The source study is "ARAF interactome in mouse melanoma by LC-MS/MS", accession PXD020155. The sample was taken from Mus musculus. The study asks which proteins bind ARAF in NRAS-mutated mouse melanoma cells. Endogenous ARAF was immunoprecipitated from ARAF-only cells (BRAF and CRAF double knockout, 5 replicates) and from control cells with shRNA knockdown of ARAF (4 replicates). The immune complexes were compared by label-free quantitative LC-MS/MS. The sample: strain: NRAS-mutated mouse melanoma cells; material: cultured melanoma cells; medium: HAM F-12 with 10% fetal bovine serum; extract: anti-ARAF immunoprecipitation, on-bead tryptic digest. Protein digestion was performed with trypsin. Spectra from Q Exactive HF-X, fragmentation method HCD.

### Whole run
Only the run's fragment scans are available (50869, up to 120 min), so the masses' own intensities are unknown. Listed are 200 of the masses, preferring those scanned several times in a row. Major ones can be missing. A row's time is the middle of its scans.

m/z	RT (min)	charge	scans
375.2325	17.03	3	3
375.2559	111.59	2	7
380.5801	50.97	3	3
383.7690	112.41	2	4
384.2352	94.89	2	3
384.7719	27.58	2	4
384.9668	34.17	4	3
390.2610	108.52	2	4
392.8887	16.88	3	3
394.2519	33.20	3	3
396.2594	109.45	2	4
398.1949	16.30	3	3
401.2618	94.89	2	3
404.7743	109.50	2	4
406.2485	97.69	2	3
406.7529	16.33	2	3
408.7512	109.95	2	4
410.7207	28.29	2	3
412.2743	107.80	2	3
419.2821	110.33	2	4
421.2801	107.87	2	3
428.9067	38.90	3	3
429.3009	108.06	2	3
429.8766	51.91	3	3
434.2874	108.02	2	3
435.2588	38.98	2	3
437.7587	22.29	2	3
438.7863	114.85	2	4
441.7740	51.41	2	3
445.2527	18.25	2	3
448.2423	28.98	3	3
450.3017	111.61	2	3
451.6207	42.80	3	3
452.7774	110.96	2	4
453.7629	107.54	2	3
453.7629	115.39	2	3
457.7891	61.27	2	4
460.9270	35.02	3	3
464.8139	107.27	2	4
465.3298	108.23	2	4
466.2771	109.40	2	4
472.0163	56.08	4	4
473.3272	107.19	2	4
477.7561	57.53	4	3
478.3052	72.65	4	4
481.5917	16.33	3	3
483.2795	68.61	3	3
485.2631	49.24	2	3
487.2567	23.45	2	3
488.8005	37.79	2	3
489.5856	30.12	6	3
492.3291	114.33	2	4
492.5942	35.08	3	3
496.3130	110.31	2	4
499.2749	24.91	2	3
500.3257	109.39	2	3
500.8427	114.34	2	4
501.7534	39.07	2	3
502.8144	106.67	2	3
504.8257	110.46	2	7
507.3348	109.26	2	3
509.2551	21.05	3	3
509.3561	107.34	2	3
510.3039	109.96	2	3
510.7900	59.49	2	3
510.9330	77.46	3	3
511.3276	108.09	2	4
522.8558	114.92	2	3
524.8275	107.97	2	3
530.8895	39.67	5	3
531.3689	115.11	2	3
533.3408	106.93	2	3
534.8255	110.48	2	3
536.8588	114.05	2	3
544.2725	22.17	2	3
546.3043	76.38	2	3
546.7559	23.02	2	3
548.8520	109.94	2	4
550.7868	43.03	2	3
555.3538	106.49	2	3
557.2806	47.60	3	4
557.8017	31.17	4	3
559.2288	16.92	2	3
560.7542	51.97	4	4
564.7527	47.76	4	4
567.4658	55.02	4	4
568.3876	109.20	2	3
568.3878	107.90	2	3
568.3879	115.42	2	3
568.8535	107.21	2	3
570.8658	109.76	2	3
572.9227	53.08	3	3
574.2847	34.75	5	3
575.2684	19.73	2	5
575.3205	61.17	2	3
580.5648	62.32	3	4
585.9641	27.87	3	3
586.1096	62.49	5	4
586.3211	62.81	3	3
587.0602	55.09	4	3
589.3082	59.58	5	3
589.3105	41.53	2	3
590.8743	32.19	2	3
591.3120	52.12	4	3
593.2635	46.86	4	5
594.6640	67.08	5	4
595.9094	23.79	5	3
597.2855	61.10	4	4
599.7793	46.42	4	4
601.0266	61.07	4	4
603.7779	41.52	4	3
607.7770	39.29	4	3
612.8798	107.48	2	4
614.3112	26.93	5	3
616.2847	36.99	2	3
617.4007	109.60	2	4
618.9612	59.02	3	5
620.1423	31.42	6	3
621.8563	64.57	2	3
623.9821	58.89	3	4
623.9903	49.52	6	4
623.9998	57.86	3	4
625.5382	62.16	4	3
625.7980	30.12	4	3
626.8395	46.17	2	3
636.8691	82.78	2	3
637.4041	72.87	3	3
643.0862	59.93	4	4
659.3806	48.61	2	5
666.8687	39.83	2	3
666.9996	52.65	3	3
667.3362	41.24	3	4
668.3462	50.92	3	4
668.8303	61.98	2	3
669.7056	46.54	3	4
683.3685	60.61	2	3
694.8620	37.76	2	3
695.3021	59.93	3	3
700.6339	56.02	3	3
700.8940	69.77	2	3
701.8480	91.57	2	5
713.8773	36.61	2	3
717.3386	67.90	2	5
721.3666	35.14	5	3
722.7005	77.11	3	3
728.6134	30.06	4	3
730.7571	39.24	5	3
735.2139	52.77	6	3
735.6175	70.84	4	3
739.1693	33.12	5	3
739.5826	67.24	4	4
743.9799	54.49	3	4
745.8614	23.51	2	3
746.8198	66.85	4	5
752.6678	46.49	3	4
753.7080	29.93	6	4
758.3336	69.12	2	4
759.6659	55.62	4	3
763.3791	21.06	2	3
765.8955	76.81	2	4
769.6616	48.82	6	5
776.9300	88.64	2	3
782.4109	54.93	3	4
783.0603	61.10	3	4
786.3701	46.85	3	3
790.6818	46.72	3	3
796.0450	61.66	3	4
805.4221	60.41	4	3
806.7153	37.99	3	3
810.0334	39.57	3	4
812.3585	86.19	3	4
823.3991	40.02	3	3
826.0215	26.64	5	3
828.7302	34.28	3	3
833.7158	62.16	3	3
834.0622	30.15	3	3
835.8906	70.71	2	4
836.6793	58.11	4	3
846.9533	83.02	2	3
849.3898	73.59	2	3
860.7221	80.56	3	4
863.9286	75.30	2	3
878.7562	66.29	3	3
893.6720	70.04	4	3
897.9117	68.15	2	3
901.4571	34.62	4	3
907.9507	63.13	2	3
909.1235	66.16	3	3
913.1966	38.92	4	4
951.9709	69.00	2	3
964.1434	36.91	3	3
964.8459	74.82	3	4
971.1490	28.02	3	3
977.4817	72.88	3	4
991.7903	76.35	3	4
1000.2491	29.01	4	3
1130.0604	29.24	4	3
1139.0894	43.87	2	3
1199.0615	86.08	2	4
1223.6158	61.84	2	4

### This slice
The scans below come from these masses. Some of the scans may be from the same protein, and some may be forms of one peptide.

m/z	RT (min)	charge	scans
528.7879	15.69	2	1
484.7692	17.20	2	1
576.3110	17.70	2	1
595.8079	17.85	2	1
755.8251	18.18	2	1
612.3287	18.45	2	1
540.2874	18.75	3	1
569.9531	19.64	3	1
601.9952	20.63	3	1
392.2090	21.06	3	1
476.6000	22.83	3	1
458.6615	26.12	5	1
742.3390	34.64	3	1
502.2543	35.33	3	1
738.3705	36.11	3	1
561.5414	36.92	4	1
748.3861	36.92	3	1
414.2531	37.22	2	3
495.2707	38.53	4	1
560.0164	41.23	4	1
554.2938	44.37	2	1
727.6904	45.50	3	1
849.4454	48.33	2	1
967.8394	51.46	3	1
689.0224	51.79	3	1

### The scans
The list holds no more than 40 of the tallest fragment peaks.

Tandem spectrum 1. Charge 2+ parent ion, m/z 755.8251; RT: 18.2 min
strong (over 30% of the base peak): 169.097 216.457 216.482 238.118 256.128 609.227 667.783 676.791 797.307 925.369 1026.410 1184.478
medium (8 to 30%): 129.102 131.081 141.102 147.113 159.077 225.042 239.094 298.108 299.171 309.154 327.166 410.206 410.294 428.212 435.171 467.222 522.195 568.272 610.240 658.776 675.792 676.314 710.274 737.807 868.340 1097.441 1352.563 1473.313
Best hit: GTPASATGASTSSHC(triox)K
Certainty: good, 90%
Protein: Treacle protein (Tcof1, O08784)
Fragment ions:
147.113: y1
298.108: y2
435.171: y3
522.195: y4
609.227: y5
710.274: y6
797.307: y7
868.340: y8
925.369: y9
1026.410: y10
1097.441: y11
1184.478: y12
1352.563: y14
676.791: y14(2+)
159.077: b2
256.128: b3
327.166: b4
129.102: y1-18
667.783: y14-18(2+)
238.118: b3-18
309.154: b4-18
467.222: b6-18
568.272: b7-18
131.081: a2
299.171: a4
141.102: int(PA-28)
169.097: int(PA)
428.212: int(PASAT)

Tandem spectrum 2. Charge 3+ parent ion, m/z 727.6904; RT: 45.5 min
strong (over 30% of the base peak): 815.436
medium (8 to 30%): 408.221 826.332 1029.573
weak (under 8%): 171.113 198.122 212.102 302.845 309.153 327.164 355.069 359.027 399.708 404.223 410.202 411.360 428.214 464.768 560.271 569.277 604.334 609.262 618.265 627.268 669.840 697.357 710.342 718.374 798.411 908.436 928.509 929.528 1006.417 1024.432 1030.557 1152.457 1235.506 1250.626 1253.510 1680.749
Best hit: KSTSSS(ph)PAPTQTLPNSITQR
Certainty: tentative, 50%
Next best: KSTSS(ph)SPAPTQTLPNSITQR - speculative, 15%; KS(ph)TSSSPAPTQTLPNSITQR - speculative, 10%; KSTS(ph)SSPAPTQTLPNSITQR - speculative, 10%; anything else - speculative, 15%
Same sequence; the site is what is uncertain.
Protein: Treacle protein (Tcof1, O08784)
Fragment ions for the leading candidate:
404.223: y3
604.334: y5
718.374: y6
815.436: y7
408.221: y7(2+)
928.509: y8
464.768: y8(2+)
1029.573: y9
826.332: b8
1024.432: b10
627.268: b12(2+)
798.411: y7-17
399.708: y7-17(2+)
198.122: b2-18
560.271: b6-98
1006.417: b10-18
1235.506: b12-18
618.265: b12-18(2+)
212.102: int(PN)
309.153: int(PTQ-18)
327.164: int(PTQ)
428.214: int(PTQT)

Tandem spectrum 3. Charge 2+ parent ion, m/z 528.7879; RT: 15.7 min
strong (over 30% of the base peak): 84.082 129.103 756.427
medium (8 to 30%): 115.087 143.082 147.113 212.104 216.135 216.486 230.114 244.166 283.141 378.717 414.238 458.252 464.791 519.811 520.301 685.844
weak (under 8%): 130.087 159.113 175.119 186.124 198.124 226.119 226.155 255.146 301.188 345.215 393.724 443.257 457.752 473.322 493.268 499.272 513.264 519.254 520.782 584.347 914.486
Best hit: AASAPAKESPK
Certainty: firm, 99%
Protein: Treacle protein (Tcof1, O08784)
Fragment ions:
147.113: y1
244.166: y2
756.427: y7
378.717: y7(2+)
414.238: y8(2+)
457.752: y9(2+)
493.268: y10(2+)
143.082: b2
230.114: b3
129.103: y1-18
130.087: y1-17
226.155: y2-18
212.104: b3-18
283.141: b4-18
115.087: a2
84.082: Imm-K-17

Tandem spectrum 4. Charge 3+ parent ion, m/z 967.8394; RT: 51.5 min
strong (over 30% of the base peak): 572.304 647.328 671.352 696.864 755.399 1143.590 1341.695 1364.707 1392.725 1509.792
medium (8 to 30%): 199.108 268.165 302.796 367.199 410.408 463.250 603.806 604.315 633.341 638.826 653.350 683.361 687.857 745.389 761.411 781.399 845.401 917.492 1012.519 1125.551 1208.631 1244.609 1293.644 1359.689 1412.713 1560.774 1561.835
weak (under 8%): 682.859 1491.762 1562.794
Best hit: SPPVSVNRNSSPAVPAPTPEGVQAVNTTK
Certainty: good, 90%
Protein: Treacle protein (Tcof1, O08784)
Fragment ions:
463.250: y4
761.411: y7
917.492: y9
1143.590: y11
572.304: y11(2+)
1341.695: y13
671.352: y13(2+)
1412.713: y14
1509.792: y15
755.399: y15(2+)
1125.551: b11
1293.644: b13
647.328: b13(2+)
1392.725: b14
696.864: b14(2+)
745.389: b15(2+)
1491.762: y15-18
1208.631: y24-18(2+)
638.826: b13-17(2+)
687.857: b14-18(2+)
1012.519: b21-18(2+)
199.108: int(PT)
268.165: int(PAV)
367.199: int(PAPT)

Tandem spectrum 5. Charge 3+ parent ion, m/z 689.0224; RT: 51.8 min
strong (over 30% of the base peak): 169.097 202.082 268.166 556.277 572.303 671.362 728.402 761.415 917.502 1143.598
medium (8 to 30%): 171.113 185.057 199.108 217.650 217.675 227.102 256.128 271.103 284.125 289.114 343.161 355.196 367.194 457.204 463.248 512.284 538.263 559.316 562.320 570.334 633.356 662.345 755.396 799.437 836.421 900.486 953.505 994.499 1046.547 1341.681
Compared with scan 4, the neutral mass is about 836.45 Da lighter. The peaks in common include scan 4's y4, y7, y9, y11, y11(2+) and y15(2+). Shifted by that mass: scan 4's b13 to 457.204 (b5 here), b14 to 556.277 (b6 here).
Best hit: NSSPAVPAPTPEGVQAVNTTK
Certainty: firm, 99%
Protein: Treacle protein (Tcof1, O08784)
Fragment ions:
463.248: y4
562.320: y5
633.356: y6
761.415: y7
917.502: y9
1046.547: y10
1143.598: y11
572.303: y11(2+)
755.396: y15(2+)
202.082: b2
289.114: b3
457.204: b5
556.277: b6
900.486: y9-17
662.345: y13-18(2+)
185.057: b2-17
271.103: b3-18
538.263: b6-18
169.097: int(PA)
171.113: int(AV)
199.108: int(PT)
227.102: int(PE)
256.128: int(SPA)
268.166: int(PAV)
284.125: int(PEG)
343.161: int(SSPA)
355.196: int(SPAV)
367.194: int(PAPT)

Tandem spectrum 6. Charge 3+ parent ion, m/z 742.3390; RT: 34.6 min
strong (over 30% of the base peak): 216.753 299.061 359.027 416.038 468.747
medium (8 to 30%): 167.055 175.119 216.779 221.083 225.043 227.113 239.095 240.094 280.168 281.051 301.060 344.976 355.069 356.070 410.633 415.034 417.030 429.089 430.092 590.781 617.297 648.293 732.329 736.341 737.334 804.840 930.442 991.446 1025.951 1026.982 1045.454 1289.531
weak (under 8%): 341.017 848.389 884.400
Best hit: SRSQASPSEDEDTFELRDR
Certainty: good, 90%
Protein: BTB/POZ domain-containing adapter for CUL3-mediated RhoA degradation protein 2 (Tnfaip1, O70479)
Fragment ions:
175.119: y1
280.168: y4(2+)
468.747: y7(2+)
590.781: y9(2+)
648.293: y10(2+)
848.389: y14(2+)
991.446: y17(2+)
617.297: b6
930.442: b9
1045.454: b10
1289.531: b12
1025.951: b18(2+)
227.113: b2-17
736.341: precursor-18(3+)

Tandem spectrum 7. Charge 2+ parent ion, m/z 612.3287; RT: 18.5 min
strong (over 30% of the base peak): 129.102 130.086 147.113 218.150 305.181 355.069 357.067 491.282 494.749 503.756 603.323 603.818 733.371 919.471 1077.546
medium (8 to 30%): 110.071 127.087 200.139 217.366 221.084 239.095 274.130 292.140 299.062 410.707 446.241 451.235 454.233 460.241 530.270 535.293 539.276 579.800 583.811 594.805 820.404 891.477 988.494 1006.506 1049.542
Best hit: GPHVRADSVSAK
Certainty: firm, 99%
Protein: Treacle protein (Tcof1, O08784)
Fragment ions:
147.113: y1
218.150: y2
305.181: y3
491.282: y5
535.293: y10(2+)
583.811: y11(2+)
292.140: b3
733.371: b7
820.404: b8
410.707: b8(2+)
919.471: b9
460.241: b9(2+)
1006.506: b10
503.756: b10(2+)
1077.546: b11
539.276: b11(2+)
129.102: y1-18
130.086: y1-17
200.139: y2-18
274.130: b3-18
451.235: b9-18(2+)
988.494: b10-18
494.749: b10-18(2+)
530.270: b11-18(2+)
127.087: a2
891.477: a9
1049.542: a11
603.323: precursor-18(2+)
603.818: precursor-17(2+)
110.071: Imm-H

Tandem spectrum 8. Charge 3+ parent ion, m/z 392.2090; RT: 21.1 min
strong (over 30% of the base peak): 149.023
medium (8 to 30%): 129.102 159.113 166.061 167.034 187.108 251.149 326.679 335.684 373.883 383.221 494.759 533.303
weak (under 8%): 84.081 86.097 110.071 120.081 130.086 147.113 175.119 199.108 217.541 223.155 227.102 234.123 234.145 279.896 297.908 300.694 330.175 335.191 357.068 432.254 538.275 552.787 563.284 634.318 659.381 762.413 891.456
Best hit: VSPEKAPMTSK
Certainty: firm, 99%
Protein: Treacle protein (Tcof1, O08784)
Fragment ions:
147.113: y1
234.145: y2
335.191: y3
563.284: y5
634.318: y6
762.413: y7
891.456: y8
494.759: y9(2+)
330.175: y9(3+)
538.275: y10(2+)
187.108: b2
129.102: y1-18
130.086: y1-17
159.113: a2
84.081: Imm-K-17

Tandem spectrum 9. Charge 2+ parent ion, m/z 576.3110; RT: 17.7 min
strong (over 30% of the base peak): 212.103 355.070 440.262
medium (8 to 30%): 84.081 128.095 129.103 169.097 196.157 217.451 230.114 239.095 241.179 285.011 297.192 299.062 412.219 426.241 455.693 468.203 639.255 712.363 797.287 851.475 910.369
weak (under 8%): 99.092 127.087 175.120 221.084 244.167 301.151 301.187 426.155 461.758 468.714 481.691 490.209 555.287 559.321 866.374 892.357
Best hit: ASAAPAKDPPAR
Certainty: good, 90%
Protein: Treacle protein (Tcof1, O08784)
Fragment ions:
175.120: y1
440.262: y4
555.287: y5
851.475: y8
426.241: y8(2+)
461.758: y9(2+)
230.114: b3
301.151: b4
712.363: b8
212.103: b3-18
169.097: int(AP)
297.192: int(PAK)
412.219: int(PAKD)
84.081: Imm-K-17

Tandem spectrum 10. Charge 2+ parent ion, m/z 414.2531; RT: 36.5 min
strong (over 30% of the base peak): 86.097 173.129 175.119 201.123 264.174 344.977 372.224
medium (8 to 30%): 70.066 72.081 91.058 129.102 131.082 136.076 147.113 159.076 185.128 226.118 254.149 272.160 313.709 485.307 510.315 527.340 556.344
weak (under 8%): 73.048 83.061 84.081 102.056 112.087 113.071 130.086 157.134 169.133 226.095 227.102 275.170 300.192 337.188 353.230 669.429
Best hit: ASLALPQK
Certainty: firm, 99%
Protein: Treacle protein (Tcof1, O08784)
Fragment ions:
147.113: y1
275.170: y2
372.224: y3
485.307: y4
556.344: y5
669.429: y6
159.076: b2
272.160: b3
129.102: y1-18
130.086: y1-17
254.149: b3-18
131.082: a2
70.066: Imm-P
84.081: Imm-K-17
86.097: Imm-L/I

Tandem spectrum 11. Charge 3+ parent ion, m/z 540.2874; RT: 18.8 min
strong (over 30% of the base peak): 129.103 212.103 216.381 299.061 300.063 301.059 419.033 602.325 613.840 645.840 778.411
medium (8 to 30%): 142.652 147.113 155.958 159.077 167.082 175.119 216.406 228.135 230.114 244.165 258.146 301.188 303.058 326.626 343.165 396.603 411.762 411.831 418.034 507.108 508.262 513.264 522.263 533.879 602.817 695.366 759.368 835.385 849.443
Best hit: ASAVSPEKAPM(ox)TSKAK
Certainty: firm, 99%
Protein: Treacle protein (Tcof1, O08784)
Fragment ions:
147.113: y1
778.411: y7
849.443: y8
602.325: y11(2+)
645.840: y12(2+)
695.366: y13(2+)
159.077: b2
230.114: b3
513.264: b6
129.103: y1-18
613.840: y12-64(2+)
212.103: b3-18
258.146: int(SAV)

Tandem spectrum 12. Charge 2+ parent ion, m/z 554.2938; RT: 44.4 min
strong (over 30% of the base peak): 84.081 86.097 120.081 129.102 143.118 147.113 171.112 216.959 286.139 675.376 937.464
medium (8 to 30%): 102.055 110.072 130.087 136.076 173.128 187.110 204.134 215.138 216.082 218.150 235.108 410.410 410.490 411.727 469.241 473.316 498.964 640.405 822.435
Best hit: GLDFSDRIGK
Certainty: firm, 99%
Protein: Dynactin subunit 2 (Dctn2, Q99KJ8)
Fragment ions:
147.113: y1
204.134: y2
473.316: y4
675.376: y6
822.435: y7
411.727: y7(2+)
937.464: y8
469.241: y8(2+)
171.112: b2
286.139: b3
129.102: y1-18
130.087: y1-17
187.110: y2-17
143.118: a2
235.108: int(FS)
84.081: Imm-K-17
86.097: Imm-L/I
120.081: Imm-F

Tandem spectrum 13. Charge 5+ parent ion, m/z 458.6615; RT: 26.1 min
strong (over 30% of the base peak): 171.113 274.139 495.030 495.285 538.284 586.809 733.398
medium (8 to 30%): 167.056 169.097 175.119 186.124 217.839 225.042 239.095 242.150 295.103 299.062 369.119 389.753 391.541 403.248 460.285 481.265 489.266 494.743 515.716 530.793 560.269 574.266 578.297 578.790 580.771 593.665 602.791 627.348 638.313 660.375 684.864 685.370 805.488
Best hit: AVAAPTKGKPPVPNSTVSARGQR
Certainty: good, 90%
Protein: Treacle protein (Tcof1, O08784)
Fragment ions:
175.119: y1
481.265: y9(2+)
538.284: y10(2+)
586.809: y11(2+)
391.541: y11(3+)
684.864: y13(2+)
733.398: y14(2+)
489.266: y14(3+)
593.665: y17(3+)
627.348: y18(3+)
171.113: b2
242.150: b3
578.297: y11-17(2+)
169.097: int(AP)
186.124: int(KG)
685.370: y13(2+) iso1

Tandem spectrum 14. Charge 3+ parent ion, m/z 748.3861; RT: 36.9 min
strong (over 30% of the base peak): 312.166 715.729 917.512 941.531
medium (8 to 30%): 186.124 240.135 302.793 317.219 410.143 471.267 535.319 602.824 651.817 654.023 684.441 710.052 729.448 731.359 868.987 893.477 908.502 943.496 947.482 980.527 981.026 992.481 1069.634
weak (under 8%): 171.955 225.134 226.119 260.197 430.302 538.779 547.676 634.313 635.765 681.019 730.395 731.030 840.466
Best hit: GKGS(ph)PGPQGAKEKPDGELLGIK
Certainty: good, 90%
Protein: Treacle protein (Tcof1, O08784)
Fragment ions:
260.197: y2
317.219: y3
430.302: y4
729.448: y7
941.531: y9
471.267: y9(2+)
1069.634: y10
535.319: y10(2+)
840.466: y16(2+)
868.987: y17(2+)
917.512: y18(2+)
186.124: b2
410.143: b4
651.817: b13(2+)
992.481: b20(2+)
908.502: y18-18(2+)
980.527: y20-98(2+)
225.134: b3-18
226.119: b3-17
312.166: b4-98
538.779: b12-98(2+)
602.824: b13-98(2+)
943.496: b20-98(2+)
715.729: precursor-98(3+)
981.026: y20-98(2+) iso1

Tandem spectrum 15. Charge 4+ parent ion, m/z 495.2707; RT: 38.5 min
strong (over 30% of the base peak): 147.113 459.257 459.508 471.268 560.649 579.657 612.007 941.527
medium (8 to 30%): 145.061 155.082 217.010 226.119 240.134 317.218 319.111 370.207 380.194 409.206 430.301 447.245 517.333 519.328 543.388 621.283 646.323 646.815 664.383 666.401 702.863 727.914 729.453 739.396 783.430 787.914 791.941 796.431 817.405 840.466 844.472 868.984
Compared with scan 14, this peptide measures about 265.08 Da lighter. The peaks in common include that scan's y3, y4, y7, y9, y9(2+), y16(2+) and y17(2+). Moved by the same mass: that scan's b4 to 145.061 (b2 here).
Best hit: GSPGPQGAKEKPDGELLGIK
Certainty: firm, 99%
Protein: Treacle protein (Tcof1, O08784)
Fragment ions:
147.113: y1
317.218: y3
430.301: y4
543.388: y5
729.453: y7
844.472: y8
941.527: y9
471.268: y9(2+)
727.914: y14(2+)
791.941: y15(2+)
840.466: y16(2+)
560.649: y16(3+)
868.984: y17(2+)
579.657: y17(3+)
612.007: y18(3+)
459.257: y18(4+)
145.061: b2
783.430: y15-17(2+)
155.082: int(PG)
226.119: int(PQ)
380.194: int(PGPQ)
459.508: y18(4+) iso1

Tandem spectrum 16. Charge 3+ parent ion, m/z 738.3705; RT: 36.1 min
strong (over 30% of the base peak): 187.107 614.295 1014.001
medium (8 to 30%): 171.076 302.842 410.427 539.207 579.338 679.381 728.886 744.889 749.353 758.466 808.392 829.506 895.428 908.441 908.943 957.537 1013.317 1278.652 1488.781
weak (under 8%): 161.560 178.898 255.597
Best hit: SQNRQPPSPASKPLPDDPNPA
Certainty: good, 90%
Protein: NF-kappa-B inhibitor beta (Nfkbib, Q60778)
Fragment ions:
187.107: y2
614.295: b5
808.392: b7
895.428: b8
1278.652: b12
1488.781: b14
744.889: b14(2+)
908.441: b17(2+)
1014.001: b19(2+)
539.207: int(PDDPN)
908.943: b17(2+) iso1

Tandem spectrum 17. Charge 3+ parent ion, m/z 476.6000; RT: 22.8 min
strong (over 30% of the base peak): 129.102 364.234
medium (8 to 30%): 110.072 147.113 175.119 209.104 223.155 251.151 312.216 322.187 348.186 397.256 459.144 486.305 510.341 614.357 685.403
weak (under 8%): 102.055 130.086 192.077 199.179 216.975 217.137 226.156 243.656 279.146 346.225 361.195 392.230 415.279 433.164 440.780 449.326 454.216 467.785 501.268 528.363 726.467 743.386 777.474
Best hit: KLSGDLEAGAPKNK
Certainty: good, 90%
Protein: Treacle protein (Tcof1, O08784)
Fragment ions:
147.113: y1
486.305: y4
243.656: y4(2+)
685.403: y7
501.268: b5
614.357: b6
743.386: b7
129.102: y1-18
130.086: y1-17
102.055: Imm-E

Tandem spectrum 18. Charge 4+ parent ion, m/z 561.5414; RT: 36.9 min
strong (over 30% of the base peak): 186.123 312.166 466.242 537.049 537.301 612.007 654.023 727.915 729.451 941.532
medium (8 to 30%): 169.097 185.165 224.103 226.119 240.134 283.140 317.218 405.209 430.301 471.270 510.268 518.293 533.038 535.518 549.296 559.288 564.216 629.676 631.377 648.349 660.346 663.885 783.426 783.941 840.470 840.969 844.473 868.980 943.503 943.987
Same neutral mass as scan 14, at another charge and at about the same time. Recurring here: scan 14's b2, y3, y4, y7, y9, y9(2+), y16(2+) and y17(2+).
Best hit: GKGS(ph)PGPQGAKEKPDGELLGIK
Certainty: good, 95%
Protein: Treacle protein (Tcof1, O08784)
Fragment ions:
317.218: y3
430.301: y4
729.451: y7
844.473: y8
941.532: y9
471.270: y9(2+)
663.885: y12(2+)
727.915: y14(2+)
840.470: y16(2+)
868.980: y17(2+)
612.007: y18(3+)
186.123: b2
564.216: b6
783.426: y15-17(2+)
169.097: b2-17
226.119: b3-17
312.166: b4-98
466.242: b6-98
537.049: precursor-98(4+)
283.140: int(GPQ)
537.301: precursor-98(4+) iso1
840.969: y16(2+) iso1

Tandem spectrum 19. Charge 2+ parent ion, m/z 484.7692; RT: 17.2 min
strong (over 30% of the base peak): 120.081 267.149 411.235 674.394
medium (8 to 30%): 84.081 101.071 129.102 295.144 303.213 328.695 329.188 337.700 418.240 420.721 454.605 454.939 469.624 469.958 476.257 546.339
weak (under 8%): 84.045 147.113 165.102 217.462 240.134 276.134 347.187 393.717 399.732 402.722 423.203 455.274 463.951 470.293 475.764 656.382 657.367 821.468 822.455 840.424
Best hit: FFQKDRK
Certainty: firm, 99%
Protein: Polypyrimidine tract-binding protein 1 (Ptbp1, P17225) (or a close relative)
Fragment ions:
147.113: y1
303.213: y2
418.240: y3
546.339: y4
674.394: y5
337.700: y5(2+)
821.468: y6
411.235: y6(2+)
295.144: b2
423.203: b3
129.102: y1-18
656.382: y5-18
657.367: y5-17
328.695: y5-18(2+)
329.188: y5-17(2+)
402.722: y6-17(2+)
267.149: a2
475.764: precursor-18(2+)
476.257: precursor-17(2+)
276.134: int(FQ)
84.045: Imm-Q-17
84.081: Imm-K-17
101.071: Imm-Q
120.081: Imm-F

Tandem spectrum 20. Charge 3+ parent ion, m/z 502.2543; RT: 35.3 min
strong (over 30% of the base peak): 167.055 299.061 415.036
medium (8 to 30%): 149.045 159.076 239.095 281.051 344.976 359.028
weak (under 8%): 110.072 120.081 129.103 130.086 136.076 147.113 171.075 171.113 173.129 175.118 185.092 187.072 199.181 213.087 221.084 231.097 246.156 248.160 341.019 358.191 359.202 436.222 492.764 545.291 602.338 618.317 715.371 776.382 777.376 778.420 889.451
Best hit: DASAAPDVSLSKDTK
Certainty: good, 90%
Protein: Polycomb group protein ASXL1 (Asxl1, P59598)
Fragment ions:
147.113: y1
248.160: y2
778.420: y7
545.291: y10(2+)
187.072: b2
129.103: y1-18
130.086: y1-17
159.076: a2

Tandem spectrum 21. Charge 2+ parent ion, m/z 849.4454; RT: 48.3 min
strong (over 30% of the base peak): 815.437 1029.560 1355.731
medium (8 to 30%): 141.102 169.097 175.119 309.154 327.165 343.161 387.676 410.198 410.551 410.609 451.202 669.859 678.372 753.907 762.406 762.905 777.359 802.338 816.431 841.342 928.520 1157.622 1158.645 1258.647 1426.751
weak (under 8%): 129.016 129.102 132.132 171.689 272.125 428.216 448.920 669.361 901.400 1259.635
Best hit: SSPAPTQTLPNSITQR
Certainty: firm, 99%
Protein: Treacle protein (Tcof1, O08784)
Fragment ions:
175.119: y1
815.437: y7
928.520: y8
1029.560: y9
1157.622: y10
1355.731: y12
678.372: y12(2+)
1426.751: y13
762.406: y14(2+)
272.125: b3
343.161: b4
669.361: y12-18(2+)
669.859: y12-17(2+)
753.907: y14-17(2+)
141.102: int(PA-28)
169.097: int(PA)
309.154: int(PTQ-18)
327.165: int(PTQ)
428.216: int(PTQT)
762.905: y14(2+) iso1

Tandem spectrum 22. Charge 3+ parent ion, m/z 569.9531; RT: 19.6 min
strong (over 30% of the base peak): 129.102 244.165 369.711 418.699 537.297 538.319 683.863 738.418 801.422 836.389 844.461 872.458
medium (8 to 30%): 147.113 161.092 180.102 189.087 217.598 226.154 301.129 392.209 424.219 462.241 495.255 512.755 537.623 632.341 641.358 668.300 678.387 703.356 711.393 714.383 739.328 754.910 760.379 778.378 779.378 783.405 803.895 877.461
Best hit: TSQVRAASAPAKES(ph)PK
Certainty: good, 95%
Protein: Treacle protein (Tcof1, O08784)
Fragment ions:
147.113: y1
244.165: y2
668.300: y5
739.328: y6
836.389: y7
418.699: y7(2+)
760.379: y14(2+)
803.895: y15(2+)
189.087: b2
714.383: b7
801.422: b8
872.458: b9
129.102: y1-18
226.154: y2-18
641.358: y6-98
738.418: y7-98
369.711: y7-98(2+)
711.393: y14-98(2+)
754.910: y15-98(2+)
783.405: b8-18
392.209: b8-18(2+)
683.863: b14-98(2+)
161.092: a2
844.461: a9
537.297: precursor-98(3+)

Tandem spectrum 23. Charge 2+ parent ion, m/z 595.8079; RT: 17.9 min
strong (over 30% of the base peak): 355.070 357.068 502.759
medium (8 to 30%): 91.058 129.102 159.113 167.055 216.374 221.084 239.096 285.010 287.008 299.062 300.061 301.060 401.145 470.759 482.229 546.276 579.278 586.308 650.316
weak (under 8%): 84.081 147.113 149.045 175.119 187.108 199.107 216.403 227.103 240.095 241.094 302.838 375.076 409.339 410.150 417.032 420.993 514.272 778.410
Against scan 8, the neutral mass is about 16.00 Da heavier. Shared peaks include that scan's b2 and y1. Moved by the same mass, divided by the ion's charge: scan 8's y5 to 579.278, y6 to 650.316, y7 to 778.410, y9(2+) to 502.759, y10(2+) to 546.276.
Best hit: VSPEKAPM(ox)TSK
Certainty: firm, 98%
Protein: Treacle protein (Tcof1, O08784)
Fragment ions:
147.113: y1
482.229: y4
579.278: y5
650.316: y6
778.410: y7
502.759: y9(2+)
546.276: y10(2+)
187.108: b2
129.102: y1-18
470.759: y9-64(2+)
514.272: y10-64(2+)
159.113: a2
84.081: Imm-K-17

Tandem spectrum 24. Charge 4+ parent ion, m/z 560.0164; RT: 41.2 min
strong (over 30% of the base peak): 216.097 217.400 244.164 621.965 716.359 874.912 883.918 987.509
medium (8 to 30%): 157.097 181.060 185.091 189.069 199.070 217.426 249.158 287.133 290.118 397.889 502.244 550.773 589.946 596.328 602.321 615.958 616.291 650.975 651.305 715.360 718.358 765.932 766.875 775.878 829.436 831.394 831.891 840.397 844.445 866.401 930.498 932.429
Best hit: SQASPSEDEDTFELRDRVR
Certainty: good, 90%
Protein: BTB/POZ domain-containing adapter for CUL3-mediated RhoA degradation protein 2 (Tnfaip1, O70479)
Fragment ions:
596.328: y9(2+)
397.889: y9(3+)
718.358: y11(2+)
775.878: y12(2+)
840.397: y13(2+)
883.918: y14(2+)
932.429: y15(2+)
621.965: y15(3+)
650.975: y16(3+)
216.097: b2
287.133: b3
766.875: y12-18(2+)
831.394: y13-18(2+)
831.891: y13-17(2+)
874.912: y14-18(2+)
199.070: b2-17
157.097: int(SP-28)
185.091: int(SP)
651.305: y16(3+) iso1

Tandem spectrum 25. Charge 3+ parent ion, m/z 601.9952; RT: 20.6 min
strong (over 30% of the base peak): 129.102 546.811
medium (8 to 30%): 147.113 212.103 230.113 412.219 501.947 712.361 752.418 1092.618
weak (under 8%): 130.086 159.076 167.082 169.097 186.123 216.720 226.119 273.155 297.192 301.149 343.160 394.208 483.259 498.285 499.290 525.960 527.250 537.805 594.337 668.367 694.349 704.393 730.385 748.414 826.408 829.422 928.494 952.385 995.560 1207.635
Compared with scan 9, this peptide measures about 652.36 Da heavier. Recurring here: that scan's b3, b4 and b8. Moved by the same mass, divided by the ion's charge: that scan's y4 to 1092.618 (y11 here), y5 to 1207.635 (y12 here), y8(2+) to 752.418 (y15(2+) here).
Best hit: ASAAPAKDPPARTAPGPTK
Certainty: firm, 99%
Protein: Treacle protein (Tcof1, O08784)
Fragment ions:
147.113: y1
499.290: y5
995.560: y10
498.285: y10(2+)
1092.618: y11
546.811: y11(2+)
1207.635: y12
668.367: y13(2+)
752.418: y15(2+)
159.076: b2
230.113: b3
301.149: b4
712.361: b8
730.385: b16(2+)
129.102: y1-18
130.086: y1-17
537.805: y11-18(2+)
212.103: b3-18
694.349: b8-18
273.155: a4
169.097: int(AP)
226.119: int(APG)
297.192: int(PAK)
412.219: int(PAKD)
594.337: int(PPARTA)

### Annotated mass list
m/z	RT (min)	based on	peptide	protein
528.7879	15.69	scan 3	AASAPAKESPK	Tcof1
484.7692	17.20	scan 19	FFQKDRK	Ptbp1 (or a close relative)
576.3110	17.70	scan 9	ASAAPAKDPPAR	Tcof1
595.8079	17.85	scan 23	VSPEKAPM(ox)TSK	Tcof1
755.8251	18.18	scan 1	GTPASATGASTSSHC(triox)K	Tcof1
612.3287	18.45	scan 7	GPHVRADSVSAK	Tcof1
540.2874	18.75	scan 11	ASAVSPEKAPM(ox)TSKAK	Tcof1
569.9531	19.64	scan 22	TSQVRAASAPAKES(ph)PK	Tcof1
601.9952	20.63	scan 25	ASAAPAKDPPARTAPGPTK	Tcof1
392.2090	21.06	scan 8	VSPEKAPMTSK	Tcof1
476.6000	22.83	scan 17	KLSGDLEAGAPKNK	Tcof1
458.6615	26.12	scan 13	AVAAPTKGKPPVPNSTVSARGQR	Tcof1
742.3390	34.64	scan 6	SRSQASPSEDEDTFELRDR	Tnfaip1
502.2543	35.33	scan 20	DASAAPDVSLSKDTK	Asxl1
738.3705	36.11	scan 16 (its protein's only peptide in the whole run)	SQNRQPPSPASKPLPDDPNPA	Nfkbib (rests on one peptide)
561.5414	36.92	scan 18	GKGS(ph)PGPQGAKEKPDGELLGIK	Tcof1
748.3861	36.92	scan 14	GKGS(ph)PGPQGAKEKPDGELLGIK	Tcof1
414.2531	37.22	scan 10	ASLALPQK	Tcof1
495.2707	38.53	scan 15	GSPGPQGAKEKPDGELLGIK	Tcof1
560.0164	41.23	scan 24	SQASPSEDEDTFELRDRVR	Tnfaip1
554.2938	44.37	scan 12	GLDFSDRIGK	Dctn2
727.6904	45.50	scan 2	KSTSSS(ph)PAPTQTLPNSITQR (site uncertain)	Tcof1
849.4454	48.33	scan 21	SSPAPTQTLPNSITQR	Tcof1
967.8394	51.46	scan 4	SPPVSVNRNSSPAVPAPTPEGVQAVNTTK	Tcof1
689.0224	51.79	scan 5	NSSPAVPAPTPEGVQAVNTTK	Tcof1

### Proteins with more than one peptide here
- Scans 1, 2, 3, 4, 5, 7, 8, 9, 10, 11, 13, 14, 15, 17, 18, 21, 22, 23 and 25: 17 peptides of Treacle protein (Tcof1, O08784). These scans cover residues 223-241, 302-313, 505-512, 566-581, 708-730, 781-796, 843-871, 1123-1142, 1189-1202, 1212-1227 and 1239-1260 of its 1320 residues.
- Scans 6 and 24: 2 peptides of BTB/POZ domain-containing adapter for CUL3-mediated RhoA degradation protein 2 (Tnfaip1, O70479). These scans cover residues 273-293 of its 316 residues.